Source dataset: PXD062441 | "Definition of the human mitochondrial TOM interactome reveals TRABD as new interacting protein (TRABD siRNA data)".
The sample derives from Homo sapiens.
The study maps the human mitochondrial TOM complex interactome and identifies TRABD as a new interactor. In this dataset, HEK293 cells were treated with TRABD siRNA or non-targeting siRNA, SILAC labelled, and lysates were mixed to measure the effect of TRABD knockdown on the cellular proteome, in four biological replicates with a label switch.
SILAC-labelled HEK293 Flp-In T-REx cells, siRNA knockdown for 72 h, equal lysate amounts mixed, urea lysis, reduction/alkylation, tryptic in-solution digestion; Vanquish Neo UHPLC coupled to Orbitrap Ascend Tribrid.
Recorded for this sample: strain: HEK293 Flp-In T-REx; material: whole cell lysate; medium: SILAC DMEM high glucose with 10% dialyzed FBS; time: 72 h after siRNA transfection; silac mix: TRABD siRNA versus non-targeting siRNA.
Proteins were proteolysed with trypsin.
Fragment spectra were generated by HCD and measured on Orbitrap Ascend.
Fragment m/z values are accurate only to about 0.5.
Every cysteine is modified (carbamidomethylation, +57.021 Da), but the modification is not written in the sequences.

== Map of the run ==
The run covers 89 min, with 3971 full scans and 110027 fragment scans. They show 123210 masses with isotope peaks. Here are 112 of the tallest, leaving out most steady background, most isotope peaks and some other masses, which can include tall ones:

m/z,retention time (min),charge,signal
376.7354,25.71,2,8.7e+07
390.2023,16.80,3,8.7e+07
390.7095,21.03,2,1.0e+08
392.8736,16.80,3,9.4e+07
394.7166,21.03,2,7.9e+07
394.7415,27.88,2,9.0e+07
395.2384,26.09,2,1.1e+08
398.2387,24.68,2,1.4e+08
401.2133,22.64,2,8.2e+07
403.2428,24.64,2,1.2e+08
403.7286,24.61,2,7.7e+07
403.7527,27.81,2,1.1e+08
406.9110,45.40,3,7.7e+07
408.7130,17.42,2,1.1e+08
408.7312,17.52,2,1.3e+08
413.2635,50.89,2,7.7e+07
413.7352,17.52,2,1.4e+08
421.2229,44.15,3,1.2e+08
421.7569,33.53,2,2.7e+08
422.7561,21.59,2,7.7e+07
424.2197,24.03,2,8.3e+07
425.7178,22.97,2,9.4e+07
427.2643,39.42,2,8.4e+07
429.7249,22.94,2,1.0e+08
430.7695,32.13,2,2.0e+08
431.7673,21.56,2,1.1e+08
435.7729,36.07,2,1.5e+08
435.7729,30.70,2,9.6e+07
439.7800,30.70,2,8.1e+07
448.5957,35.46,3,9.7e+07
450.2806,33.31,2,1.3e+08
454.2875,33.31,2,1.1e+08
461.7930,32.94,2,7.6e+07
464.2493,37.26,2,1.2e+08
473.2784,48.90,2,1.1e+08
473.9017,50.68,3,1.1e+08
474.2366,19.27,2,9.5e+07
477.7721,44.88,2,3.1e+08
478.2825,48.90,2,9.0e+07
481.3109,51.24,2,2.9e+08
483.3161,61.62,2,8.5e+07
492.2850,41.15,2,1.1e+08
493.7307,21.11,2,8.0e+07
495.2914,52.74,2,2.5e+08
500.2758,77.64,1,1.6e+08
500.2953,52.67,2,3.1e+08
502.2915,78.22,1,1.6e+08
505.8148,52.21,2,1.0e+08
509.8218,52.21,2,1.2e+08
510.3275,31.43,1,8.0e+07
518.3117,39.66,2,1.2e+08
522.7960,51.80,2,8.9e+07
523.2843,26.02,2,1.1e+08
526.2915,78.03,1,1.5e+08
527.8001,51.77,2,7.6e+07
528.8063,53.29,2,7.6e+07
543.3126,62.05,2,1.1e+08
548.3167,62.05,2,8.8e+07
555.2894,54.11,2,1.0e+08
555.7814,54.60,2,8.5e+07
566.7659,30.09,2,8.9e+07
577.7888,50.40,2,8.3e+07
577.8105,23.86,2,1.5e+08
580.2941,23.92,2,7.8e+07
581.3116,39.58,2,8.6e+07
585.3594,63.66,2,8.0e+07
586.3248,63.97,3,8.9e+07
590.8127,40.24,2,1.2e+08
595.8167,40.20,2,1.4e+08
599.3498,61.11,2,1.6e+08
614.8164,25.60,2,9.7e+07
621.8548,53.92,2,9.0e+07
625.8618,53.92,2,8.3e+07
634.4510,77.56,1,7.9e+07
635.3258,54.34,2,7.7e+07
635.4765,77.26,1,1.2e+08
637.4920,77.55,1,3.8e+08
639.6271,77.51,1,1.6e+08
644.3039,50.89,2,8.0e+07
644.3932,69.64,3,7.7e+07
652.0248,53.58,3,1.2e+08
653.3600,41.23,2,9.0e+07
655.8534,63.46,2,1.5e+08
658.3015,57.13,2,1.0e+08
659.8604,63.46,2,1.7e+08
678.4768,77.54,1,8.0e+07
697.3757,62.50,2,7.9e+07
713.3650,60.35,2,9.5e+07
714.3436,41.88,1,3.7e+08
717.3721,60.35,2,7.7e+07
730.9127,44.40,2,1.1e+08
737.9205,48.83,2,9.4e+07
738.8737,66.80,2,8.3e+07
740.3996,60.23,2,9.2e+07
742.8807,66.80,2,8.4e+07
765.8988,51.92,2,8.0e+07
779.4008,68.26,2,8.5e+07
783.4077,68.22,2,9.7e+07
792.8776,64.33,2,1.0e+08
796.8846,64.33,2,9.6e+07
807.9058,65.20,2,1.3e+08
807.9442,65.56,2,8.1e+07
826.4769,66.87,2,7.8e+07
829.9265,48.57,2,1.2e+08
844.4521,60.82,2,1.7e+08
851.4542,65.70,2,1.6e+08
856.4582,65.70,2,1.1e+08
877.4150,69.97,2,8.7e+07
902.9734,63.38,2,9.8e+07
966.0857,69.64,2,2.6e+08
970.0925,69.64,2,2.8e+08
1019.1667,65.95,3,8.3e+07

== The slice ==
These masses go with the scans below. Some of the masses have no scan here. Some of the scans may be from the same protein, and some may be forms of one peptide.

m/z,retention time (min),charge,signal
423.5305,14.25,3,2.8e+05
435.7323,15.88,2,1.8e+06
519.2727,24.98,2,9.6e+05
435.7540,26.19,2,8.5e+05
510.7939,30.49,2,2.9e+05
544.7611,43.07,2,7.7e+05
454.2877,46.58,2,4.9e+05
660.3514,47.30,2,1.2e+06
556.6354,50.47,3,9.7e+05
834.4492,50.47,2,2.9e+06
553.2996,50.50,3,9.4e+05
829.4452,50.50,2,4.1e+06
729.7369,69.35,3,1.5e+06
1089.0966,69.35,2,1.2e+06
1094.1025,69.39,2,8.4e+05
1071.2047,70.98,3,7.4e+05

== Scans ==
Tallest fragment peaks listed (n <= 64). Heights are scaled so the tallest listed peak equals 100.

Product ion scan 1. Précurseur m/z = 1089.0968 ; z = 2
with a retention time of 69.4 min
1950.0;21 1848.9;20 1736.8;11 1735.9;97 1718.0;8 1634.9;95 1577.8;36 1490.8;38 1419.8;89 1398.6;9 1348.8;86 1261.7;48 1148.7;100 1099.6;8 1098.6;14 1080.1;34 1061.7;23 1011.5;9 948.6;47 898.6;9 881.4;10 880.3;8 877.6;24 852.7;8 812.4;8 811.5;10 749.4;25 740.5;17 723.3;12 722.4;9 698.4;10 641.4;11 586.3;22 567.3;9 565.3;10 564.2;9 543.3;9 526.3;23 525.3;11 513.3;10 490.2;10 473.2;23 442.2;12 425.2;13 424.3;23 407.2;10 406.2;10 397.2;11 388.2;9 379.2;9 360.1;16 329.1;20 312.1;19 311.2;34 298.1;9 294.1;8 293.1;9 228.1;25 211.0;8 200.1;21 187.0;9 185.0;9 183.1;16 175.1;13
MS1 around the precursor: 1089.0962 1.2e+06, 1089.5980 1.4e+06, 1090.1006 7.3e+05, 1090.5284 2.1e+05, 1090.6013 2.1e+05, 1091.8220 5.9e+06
Proposed peptide: QVTITGSAASISLAQYLINAR (prob. 0.99)
From: Poly(rC)-binding protein 1 (PCBP1, Q15365)
Marked peaks: 175.1 y(1), 360.1 y(3), 473.2 y(4), 586.3 y(5), 749.4 y(6), 877.6 y(7), 948.6 y(8), 1061.7 y(9), 1148.7 y(10), 1261.7 y(11), 1348.8 y(12), 1419.8 y(13), 1490.8 y(14), 1577.8 y(15), 1634.9 y(16), 1735.9 y(17), 1848.9 y(18), 1950.0 y(19), 228.1 b(2), 329.1 b(3), 442.2 b(4), 543.3 b(5), 1718.0 y(17)-H2O, 211.0 b(2)-NH3, 311.2 b(3)-H2O, 424.3 b(4)-H2O, 525.3 b(5)-H2O, 526.3 b(5)-NH3, 740.5 b(8)-H2O, 811.5 b(9)-H2O, 1011.5 b(11)-H2O, 1098.6 b(12)-H2O, 200.1 a(2), 1080.1 prec-H2O++, 1736.8 y(17) isotope

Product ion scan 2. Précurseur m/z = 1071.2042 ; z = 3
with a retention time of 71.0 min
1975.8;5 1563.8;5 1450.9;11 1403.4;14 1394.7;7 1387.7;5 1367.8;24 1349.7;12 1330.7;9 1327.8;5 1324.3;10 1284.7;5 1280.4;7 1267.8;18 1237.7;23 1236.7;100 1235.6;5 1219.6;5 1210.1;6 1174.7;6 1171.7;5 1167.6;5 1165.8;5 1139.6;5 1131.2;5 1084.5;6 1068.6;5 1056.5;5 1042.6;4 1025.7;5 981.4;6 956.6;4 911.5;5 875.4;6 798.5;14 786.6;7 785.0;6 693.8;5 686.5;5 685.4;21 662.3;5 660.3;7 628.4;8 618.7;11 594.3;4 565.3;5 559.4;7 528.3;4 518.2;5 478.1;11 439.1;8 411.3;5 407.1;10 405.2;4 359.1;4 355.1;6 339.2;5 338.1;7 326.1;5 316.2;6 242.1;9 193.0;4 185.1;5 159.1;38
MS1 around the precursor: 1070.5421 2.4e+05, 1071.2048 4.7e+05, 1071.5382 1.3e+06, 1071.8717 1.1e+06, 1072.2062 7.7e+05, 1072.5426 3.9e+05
Proposed peptide: GYWASLDASTQTTHELTIPNNLIGCIIGR(+10) (prob. 0.99)
From: Poly(rC)-binding protein 1 (PCBP1, Q15365)
Marked peaks: 185.1 y(1), 242.1 y(2), 355.1 y(3), 628.4 y(5), 685.4 y(6), 798.5 y(7), 911.5 y(8), 1025.7 y(9), 1139.6 y(10), 1236.7 y(11), 618.7 y(11)++, 1349.7 y(12), 1450.9 y(13), 1563.8 y(14), 1131.2 y(20)++, 1174.7 y(21)++, 1210.1 y(22)++, 1267.8 y(23)++, 1324.3 y(24)++, 1367.8 y(25)++, 1403.4 y(26)++, 407.1 b(3), 478.1 b(4), 565.3 b(5), 1975.8 b(18), 338.1 y(3)-NH3, 1219.6 y(11)-NH3, 1165.8 y(21)-H2O++, 660.3 b(6)-H2O, 193.0 a(2), 159.1 imm. W, 686.5 y(6) isotope, 1237.7 y(11) isotope

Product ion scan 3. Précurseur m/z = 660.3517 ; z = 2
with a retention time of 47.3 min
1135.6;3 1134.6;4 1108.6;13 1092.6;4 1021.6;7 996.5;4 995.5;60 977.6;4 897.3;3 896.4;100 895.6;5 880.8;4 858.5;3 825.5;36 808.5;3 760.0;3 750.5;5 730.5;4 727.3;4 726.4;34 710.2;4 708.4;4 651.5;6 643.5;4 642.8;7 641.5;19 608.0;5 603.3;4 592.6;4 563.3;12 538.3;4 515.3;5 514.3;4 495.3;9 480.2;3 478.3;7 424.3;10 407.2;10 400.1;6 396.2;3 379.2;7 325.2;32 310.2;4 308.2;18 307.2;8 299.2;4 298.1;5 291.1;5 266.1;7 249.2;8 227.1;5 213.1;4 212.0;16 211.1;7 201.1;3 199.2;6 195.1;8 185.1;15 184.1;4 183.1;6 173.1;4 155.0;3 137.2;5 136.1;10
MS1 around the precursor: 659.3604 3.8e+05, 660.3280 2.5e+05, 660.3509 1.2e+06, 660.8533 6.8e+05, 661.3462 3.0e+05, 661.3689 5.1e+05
Proposed peptide: NPLVAVYYTNR(+10) (prob. 0.99)
From: E3 ubiquitin-protein ligase CHIP (STUB1, Q9UNE7)
Marked peaks: 185.1 y(1), 299.2 y(2), 400.1 y(3), 563.3 y(4), 726.4 y(5), 825.5 y(6), 896.4 y(7), 995.5 y(8), 1108.6 y(9), 603.3 y(10)++, 212.0 b(2), 325.2 b(3), 424.3 b(4), 495.3 b(5), 1021.6 b(9), 1135.6 b(10), 708.4 y(5)-H2O, 808.5 y(6)-NH3, 977.6 y(8)-H2O, 195.1 b(2)-NH3, 307.2 b(3)-H2O, 308.2 b(3)-NH3, 407.2 b(4)-NH3, 478.3 b(5)-NH3, 651.5 prec-H2O++, 136.1 imm. Y, 727.3 y(5) isotope, 897.3 y(7) isotope, 996.5 y(8) isotope

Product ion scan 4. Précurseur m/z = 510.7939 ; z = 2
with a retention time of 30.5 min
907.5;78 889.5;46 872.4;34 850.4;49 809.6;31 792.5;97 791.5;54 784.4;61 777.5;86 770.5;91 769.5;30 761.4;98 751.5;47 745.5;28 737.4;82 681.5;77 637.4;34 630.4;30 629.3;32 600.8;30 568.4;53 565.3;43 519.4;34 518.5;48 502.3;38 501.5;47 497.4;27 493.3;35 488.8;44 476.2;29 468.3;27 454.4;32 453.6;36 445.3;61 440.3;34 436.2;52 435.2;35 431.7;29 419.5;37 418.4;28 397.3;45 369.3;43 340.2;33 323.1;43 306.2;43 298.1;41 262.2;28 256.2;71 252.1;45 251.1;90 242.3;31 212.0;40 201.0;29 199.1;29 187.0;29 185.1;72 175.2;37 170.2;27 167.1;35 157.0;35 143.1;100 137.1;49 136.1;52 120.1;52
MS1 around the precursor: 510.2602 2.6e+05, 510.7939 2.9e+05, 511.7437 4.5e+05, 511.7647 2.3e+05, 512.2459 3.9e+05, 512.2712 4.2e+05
Proposed peptide: NPQLQAAIR(+10) (prob. 0.99)
From: 2-(3-amino-3-carboxypropyl)histidine synthase subunit 1 (DPH1, Q9BZG8)
Marked peaks: 185.1 y(1), 298.1 y(2), 369.3 y(3), 440.3 y(4), 568.4 y(5), 681.5 y(6), 809.6 y(7), 212.0 b(2), 340.2 b(3), 167.1 y(1)-H2O

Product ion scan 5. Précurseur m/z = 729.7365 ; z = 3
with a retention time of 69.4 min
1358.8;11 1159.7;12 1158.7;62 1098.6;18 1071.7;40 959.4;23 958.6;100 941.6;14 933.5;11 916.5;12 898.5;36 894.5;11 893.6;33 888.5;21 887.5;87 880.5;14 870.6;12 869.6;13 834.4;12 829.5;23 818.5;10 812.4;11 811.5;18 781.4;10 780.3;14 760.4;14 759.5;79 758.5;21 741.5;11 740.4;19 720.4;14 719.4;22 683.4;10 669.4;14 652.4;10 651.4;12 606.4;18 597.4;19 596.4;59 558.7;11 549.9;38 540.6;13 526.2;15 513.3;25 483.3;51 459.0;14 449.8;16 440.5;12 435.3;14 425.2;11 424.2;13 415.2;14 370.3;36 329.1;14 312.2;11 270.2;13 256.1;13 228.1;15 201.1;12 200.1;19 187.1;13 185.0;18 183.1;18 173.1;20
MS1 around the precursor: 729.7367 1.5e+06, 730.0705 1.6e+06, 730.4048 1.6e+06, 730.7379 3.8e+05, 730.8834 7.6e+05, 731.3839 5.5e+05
Relative to scan 1, the neutral mass is about 10.01 Da heavier. Shared peaks include scan 1's b(2) and b(3). Moved by the same mass: that scan's y(1) to 185.0, y(3) to 370.3, y(4) to 483.3, y(5) to 596.4, y(6) to 759.5.
Proposed peptide: QVTITGSAASISLAQYLINAR(+10) (prob. 0.99)
From: Poly(rC)-binding protein 1 (PCBP1, Q15365)
Marked peaks: 185.0 y(1), 256.1 y(2), 370.3 y(3), 483.3 y(4), 596.4 y(5), 759.5 y(6), 887.5 y(7), 958.6 y(8), 1071.7 y(9), 1158.7 y(10), 1358.8 y(12), 228.1 b(2), 329.1 b(3), 758.5 b(8), 829.5 b(9), 916.5 b(10), 459.0 b(10)++, 941.6 y(8)-NH3, 312.2 b(3)-NH3, 424.2 b(4)-H2O, 669.4 b(7)-H2O, 740.4 b(8)-H2O, 811.5 b(9)-H2O, 898.5 b(10)-H2O, 449.8 b(10)-H2O++, 1098.6 b(12)-H2O, 549.9 b(12)-H2O++, 606.4 b(13)-H2O++, 200.1 a(2), 597.4 y(5) isotope, 741.5 b(8)-H2O isotope, 760.4 y(6) isotope, 812.4 b(9)-H2O isotope, 888.5 y(7) isotope, 959.4 y(8) isotope, 1159.7 y(10) isotope

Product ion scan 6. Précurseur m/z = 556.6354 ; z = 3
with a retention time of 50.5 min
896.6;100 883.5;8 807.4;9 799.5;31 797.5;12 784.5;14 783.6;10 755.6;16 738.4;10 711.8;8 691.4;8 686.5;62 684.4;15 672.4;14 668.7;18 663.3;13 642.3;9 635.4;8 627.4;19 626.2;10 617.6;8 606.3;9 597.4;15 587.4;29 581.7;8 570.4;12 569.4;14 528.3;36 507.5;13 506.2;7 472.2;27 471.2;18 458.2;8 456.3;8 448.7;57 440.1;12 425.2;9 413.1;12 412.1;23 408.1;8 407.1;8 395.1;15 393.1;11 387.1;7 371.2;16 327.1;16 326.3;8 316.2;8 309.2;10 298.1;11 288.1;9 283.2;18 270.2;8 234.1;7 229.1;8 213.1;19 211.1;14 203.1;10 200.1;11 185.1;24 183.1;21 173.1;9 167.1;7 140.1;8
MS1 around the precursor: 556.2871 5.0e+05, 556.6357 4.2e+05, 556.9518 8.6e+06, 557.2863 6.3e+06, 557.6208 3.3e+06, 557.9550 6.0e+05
Proposed peptide: VIGLSSDLQQVGGASAR(+10) (prob. 0.99)
From: Eukaryotic translation initiation factor 3 subunit F (EIF3F, O00303)
Marked peaks: 185.1 y(1), 471.2 y(5), 528.3 y(6), 627.4 y(7), 755.6 y(8), 883.5 y(9), 213.1 b(2), 270.2 b(3), 672.4 b(7), 167.1 y(1)-H2O, 326.3 y(3)-NH3, 448.7 b(9)-H2O++

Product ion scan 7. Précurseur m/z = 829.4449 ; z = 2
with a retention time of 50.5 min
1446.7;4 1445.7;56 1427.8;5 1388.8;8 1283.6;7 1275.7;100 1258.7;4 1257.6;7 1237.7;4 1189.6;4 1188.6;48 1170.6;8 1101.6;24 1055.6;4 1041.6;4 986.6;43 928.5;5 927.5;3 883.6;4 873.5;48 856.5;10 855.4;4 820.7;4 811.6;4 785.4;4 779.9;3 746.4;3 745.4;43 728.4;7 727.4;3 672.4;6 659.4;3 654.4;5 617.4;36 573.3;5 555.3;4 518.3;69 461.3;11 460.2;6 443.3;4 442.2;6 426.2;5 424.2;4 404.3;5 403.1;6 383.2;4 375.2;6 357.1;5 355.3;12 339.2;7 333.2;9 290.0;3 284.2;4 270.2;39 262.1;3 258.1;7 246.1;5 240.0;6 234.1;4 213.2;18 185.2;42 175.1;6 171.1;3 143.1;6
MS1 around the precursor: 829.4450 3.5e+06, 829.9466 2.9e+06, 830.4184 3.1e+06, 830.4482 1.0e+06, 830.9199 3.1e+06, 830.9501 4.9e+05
Compared with scan 6, the neutral mass is about 10.01 Da lighter. Shared peaks include that scan's b(2), b(3) and b(7). Moved by the same mass: scan 6's y(1) to 175.1, y(5) to 461.3, y(6) to 518.3, y(7) to 617.4, y(8) to 745.4.
Proposed peptide: VIGLSSDLQQVGGASAR (prob. 0.99)
From: Eukaryotic translation initiation factor 3 subunit F (EIF3F, O00303)
Marked peaks: 175.1 y(1), 246.1 y(2), 333.2 y(3), 404.3 y(4), 461.3 y(5), 518.3 y(6), 617.4 y(7), 745.4 y(8), 873.5 y(9), 986.6 y(10), 1101.6 y(11), 1188.6 y(12), 1275.7 y(13), 1388.8 y(14), 1445.7 y(15), 213.2 b(2), 270.2 b(3), 383.2 b(4), 672.4 b(7), 785.4 b(8), 1041.6 b(10), 727.4 y(8)-H2O, 728.4 y(8)-NH3, 855.4 y(9)-H2O, 856.5 y(9)-NH3, 1170.6 y(12)-H2O, 1257.6 y(13)-H2O, 1427.8 y(15)-H2O, 654.4 b(7)-H2O, 1237.7 b(13)-NH3, 185.2 a(2), 355.3 a(4), 746.4 y(8) isotope, 1189.6 y(12) isotope, 1446.7 y(15) isotope

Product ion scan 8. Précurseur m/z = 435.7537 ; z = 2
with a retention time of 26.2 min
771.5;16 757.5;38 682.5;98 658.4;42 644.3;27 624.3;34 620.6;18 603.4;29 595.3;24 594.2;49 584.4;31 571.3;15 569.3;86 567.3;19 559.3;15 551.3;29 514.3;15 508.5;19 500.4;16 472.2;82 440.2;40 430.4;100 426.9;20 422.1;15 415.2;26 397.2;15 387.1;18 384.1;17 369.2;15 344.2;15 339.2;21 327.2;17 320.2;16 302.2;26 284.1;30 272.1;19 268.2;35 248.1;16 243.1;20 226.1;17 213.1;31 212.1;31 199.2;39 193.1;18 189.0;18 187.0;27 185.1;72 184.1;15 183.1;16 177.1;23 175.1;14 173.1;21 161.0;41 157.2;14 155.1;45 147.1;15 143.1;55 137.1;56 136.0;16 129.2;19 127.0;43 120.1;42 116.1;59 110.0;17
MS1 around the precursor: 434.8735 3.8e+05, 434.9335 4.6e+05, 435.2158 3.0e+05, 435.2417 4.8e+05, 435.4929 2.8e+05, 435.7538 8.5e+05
Proposed peptide: STIETALK(+8) (prob. 0.99)
From: Translational activator of cytochrome c oxidase 1 (TACO1, Q9BSH4)
Marked peaks: 155.1 y(1), 268.2 y(2), 339.2 y(3), 440.2 y(4), 569.3 y(5), 682.5 y(6), 189.0 b(2), 302.2 b(3), 603.4 b(6), 137.1 y(1)-H2O, 551.3 y(5)-H2O, 284.1 b(3)-H2O, 514.3 b(5)-H2O, 161.0 a(2), 426.9 prec-H2O++

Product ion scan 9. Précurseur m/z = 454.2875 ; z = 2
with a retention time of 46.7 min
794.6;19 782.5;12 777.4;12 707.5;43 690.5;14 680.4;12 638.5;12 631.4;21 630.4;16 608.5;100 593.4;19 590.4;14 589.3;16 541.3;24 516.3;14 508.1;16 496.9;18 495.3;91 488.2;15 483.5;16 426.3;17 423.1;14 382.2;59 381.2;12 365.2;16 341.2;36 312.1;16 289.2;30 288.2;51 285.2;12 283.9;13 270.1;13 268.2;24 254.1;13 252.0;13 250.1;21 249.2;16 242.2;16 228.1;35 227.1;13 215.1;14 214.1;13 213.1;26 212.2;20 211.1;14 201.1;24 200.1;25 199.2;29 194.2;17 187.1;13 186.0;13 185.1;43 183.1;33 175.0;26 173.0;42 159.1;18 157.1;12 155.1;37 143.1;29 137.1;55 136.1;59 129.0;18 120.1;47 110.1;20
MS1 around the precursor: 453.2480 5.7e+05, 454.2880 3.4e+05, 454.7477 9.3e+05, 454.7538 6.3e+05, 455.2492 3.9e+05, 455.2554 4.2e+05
Proposed peptide: EAVLLNLK(+8) (prob. 0.99)
From: Large ribosomal subunit protein mL44 (MRPL44, Q9H9J2)
Marked peaks: 155.1 y(1), 268.2 y(2), 382.2 y(3), 495.3 y(4), 608.5 y(5), 707.5 y(6), 201.1 b(2), 365.2 y(3)-NH3, 690.5 y(6)-NH3, 183.1 b(2)-H2O, 173.0 a(2)

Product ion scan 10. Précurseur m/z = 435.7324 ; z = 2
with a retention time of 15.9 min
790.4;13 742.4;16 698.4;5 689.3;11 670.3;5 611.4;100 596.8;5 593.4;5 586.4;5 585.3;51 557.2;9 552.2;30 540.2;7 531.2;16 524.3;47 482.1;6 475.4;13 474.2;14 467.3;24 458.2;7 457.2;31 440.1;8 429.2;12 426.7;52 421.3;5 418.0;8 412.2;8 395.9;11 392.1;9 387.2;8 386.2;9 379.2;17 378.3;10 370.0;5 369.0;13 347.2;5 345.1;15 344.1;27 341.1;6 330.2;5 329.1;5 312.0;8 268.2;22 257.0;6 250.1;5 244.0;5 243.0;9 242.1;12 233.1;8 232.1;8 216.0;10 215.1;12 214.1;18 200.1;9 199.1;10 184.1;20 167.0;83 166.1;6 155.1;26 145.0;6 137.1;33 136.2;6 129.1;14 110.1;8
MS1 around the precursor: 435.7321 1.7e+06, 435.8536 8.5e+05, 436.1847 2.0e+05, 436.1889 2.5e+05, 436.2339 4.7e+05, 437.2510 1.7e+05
Proposed peptide: QMSGAQIK(+8) (prob. 0.99)
From: Poly(rC)-binding protein 1 (PCBP1, Q15365) (or a close relative)
Marked peaks: 155.1 y(1), 268.2 y(2), 467.3 y(4), 524.3 y(5), 611.4 y(6), 742.4 y(7), 347.2 b(3), 137.1 y(1)-H2O, 378.3 y(3)-H2O, 379.2 y(3)-NH3, 593.4 y(6)-H2O, 242.1 b(2)-H2O, 329.1 b(3)-H2O, 330.2 b(3)-NH3, 386.2 b(4)-H2O, 457.2 b(5)-H2O, 585.3 b(6)-H2O, 698.4 b(7)-H2O, 232.1 a(2), 426.7 prec-H2O++

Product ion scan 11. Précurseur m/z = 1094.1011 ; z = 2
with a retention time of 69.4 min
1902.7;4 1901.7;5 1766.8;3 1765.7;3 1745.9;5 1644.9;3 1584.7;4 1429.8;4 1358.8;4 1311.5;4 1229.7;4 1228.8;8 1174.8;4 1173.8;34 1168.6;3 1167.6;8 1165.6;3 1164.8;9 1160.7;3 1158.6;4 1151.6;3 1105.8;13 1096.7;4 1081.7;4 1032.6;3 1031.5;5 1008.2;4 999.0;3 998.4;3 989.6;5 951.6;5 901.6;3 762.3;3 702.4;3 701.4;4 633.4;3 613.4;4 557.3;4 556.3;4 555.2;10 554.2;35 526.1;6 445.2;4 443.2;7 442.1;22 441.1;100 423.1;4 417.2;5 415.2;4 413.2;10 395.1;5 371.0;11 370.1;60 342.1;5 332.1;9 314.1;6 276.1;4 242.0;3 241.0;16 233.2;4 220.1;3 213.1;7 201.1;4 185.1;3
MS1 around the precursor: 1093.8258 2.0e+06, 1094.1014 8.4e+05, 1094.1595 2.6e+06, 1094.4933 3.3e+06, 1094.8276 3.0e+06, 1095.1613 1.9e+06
Proposed peptide: QVTITGSAASISLAQYLINAR(+10) (prob. 0.40)
From: Poly(rC)-binding protein 1 (PCBP1, Q15365), if the peptide is right
Marked peaks: 185.1 y(1), 370.1 y(3), 1158.6 y(10), 1358.8 y(12), 1429.8 y(13), 1644.9 y(16), 1745.9 y(17), 526.1 b(5)-NH3, 371.0 y(3) isotope

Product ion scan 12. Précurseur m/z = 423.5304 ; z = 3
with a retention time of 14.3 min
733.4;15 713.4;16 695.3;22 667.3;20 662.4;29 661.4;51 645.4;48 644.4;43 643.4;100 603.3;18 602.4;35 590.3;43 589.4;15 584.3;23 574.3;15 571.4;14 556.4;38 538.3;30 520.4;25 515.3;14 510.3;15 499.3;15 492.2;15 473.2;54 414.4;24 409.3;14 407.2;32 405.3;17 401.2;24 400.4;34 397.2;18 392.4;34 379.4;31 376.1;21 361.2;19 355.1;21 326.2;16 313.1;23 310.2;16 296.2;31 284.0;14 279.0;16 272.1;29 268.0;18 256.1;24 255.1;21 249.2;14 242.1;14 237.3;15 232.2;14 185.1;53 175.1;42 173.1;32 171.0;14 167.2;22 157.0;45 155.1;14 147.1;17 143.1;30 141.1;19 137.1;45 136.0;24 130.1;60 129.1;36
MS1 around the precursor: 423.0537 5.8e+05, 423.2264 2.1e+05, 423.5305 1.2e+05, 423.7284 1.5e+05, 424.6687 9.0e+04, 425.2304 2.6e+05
Proposed peptide: ER(+10)ELEECQR(+10) (prob. 0.99)
From: E3 ubiquitin-protein ligase CHIP (STUB1, Q9UNE7)
Marked peaks: 185.1 y(1), 313.1 y(2), 473.2 y(3), 237.3 y(3)++, 602.4 y(4), 296.2 b(2), 538.3 b(4), 667.3 b(5), 167.2 y(1)-H2O, 407.2 b(3)-H2O, 397.2 a(3), 603.3 y(4) isotope

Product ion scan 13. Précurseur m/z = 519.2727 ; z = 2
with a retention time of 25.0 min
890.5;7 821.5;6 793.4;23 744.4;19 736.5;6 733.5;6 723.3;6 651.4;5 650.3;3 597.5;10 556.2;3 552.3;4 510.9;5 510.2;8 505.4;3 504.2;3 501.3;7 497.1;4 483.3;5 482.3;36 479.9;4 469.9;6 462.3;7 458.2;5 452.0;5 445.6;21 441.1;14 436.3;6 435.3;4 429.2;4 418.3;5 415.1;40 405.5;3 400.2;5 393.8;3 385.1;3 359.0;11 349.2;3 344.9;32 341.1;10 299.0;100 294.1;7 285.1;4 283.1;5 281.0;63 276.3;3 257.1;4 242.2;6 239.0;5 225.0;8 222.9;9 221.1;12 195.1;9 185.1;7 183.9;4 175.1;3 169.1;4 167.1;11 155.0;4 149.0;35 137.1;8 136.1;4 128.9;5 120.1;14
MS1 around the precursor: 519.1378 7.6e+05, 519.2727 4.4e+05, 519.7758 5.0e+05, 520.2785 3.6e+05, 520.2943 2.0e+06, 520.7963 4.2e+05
Proposed peptide: VGHFDPVTR(+10) (prob. 0.99)
From: E3 ubiquitin-protein ligase CHIP (STUB1, Q9UNE7)
Marked peaks: 185.1 y(1), 482.3 y(4), 299.0 y(5)++, 744.4 y(6), 294.1 b(3), 441.1 b(4), 221.1 b(4)++, 556.2 b(5), 167.1 y(1)-H2O, 120.1 imm. F, 483.3 y(4) isotope

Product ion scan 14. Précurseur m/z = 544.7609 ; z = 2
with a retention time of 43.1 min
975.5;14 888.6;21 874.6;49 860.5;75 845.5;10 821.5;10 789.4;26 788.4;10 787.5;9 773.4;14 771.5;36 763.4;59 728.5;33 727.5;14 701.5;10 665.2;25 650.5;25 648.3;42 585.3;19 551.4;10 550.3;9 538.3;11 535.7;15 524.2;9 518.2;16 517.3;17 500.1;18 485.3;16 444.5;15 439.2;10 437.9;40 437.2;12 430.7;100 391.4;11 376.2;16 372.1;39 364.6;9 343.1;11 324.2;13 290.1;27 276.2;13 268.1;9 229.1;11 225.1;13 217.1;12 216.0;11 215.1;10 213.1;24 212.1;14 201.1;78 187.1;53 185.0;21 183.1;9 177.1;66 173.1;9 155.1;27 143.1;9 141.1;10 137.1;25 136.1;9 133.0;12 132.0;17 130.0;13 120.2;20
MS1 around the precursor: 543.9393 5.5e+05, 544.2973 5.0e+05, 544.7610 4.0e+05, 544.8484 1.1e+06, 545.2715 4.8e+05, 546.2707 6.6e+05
Proposed peptide: DIPDYLCGK(+8) (prob. 0.99)
From: E3 ubiquitin-protein ligase CHIP (STUB1, Q9UNE7)
Marked peaks: 155.1 y(1), 212.1 y(2), 372.1 y(3), 485.3 y(4), 648.3 y(5), 763.4 y(6), 860.5 y(7), 430.7 y(7)++, 229.1 b(2), 137.1 y(1)-H2O, 201.1 a(2), 535.7 prec-H2O++, 136.1 imm. Y

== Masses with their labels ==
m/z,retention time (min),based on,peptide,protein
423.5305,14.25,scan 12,ER(+10)ELEECQR(+10),STUB1
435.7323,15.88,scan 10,QMSGAQIK(+8),PCBP1 (or a close relative)
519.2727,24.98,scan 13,VGHFDPVTR(+10),STUB1
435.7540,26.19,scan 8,STIETALK(+8),TACO1
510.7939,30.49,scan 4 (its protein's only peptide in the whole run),NPQLQAAIR(+10),DPH1 (rests on one peptide)
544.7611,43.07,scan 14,DIPDYLCGK(+8),STUB1
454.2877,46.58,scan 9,EAVLLNLK(+8),MRPL44
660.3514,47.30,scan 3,NPLVAVYYTNR(+10),STUB1
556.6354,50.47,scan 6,VIGLSSDLQQVGGASAR(+10),EIF3F
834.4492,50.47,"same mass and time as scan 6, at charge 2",VIGLSSDLQQVGGASAR(+10),EIF3F
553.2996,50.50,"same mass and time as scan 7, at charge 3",VIGLSSDLQQVGGASAR,EIF3F
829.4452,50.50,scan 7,VIGLSSDLQQVGGASAR,EIF3F
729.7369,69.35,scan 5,QVTITGSAASISLAQYLINAR(+10),PCBP1
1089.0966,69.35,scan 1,QVTITGSAASISLAQYLINAR,PCBP1
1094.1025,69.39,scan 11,QVTITGSAASISLAQYLINAR(+10) (only a guess),"PCBP1, if the peptide is right"
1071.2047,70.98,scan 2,GYWASLDASTQTTHELTIPNNLIGCIIGR(+10),PCBP1

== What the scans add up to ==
- Scans 1, 2, 5 and 10: 3 peptides of Poly(rC)-binding protein 1 (PCBP1, Q15365). These scans cover residues 269-297, 307-314 and 326-346 of its 356 residues. 1 of the peptides could also come from a close relative. Scan 11 may belong here too.
- Scans 3, 12, 13 and 14: 4 peptides of E3 ubiquitin-protein ligase CHIP (STUB1, Q9UNE7). These scans cover residues 56-66, 174-182, 226-234 and 264-272 of its 303 residues.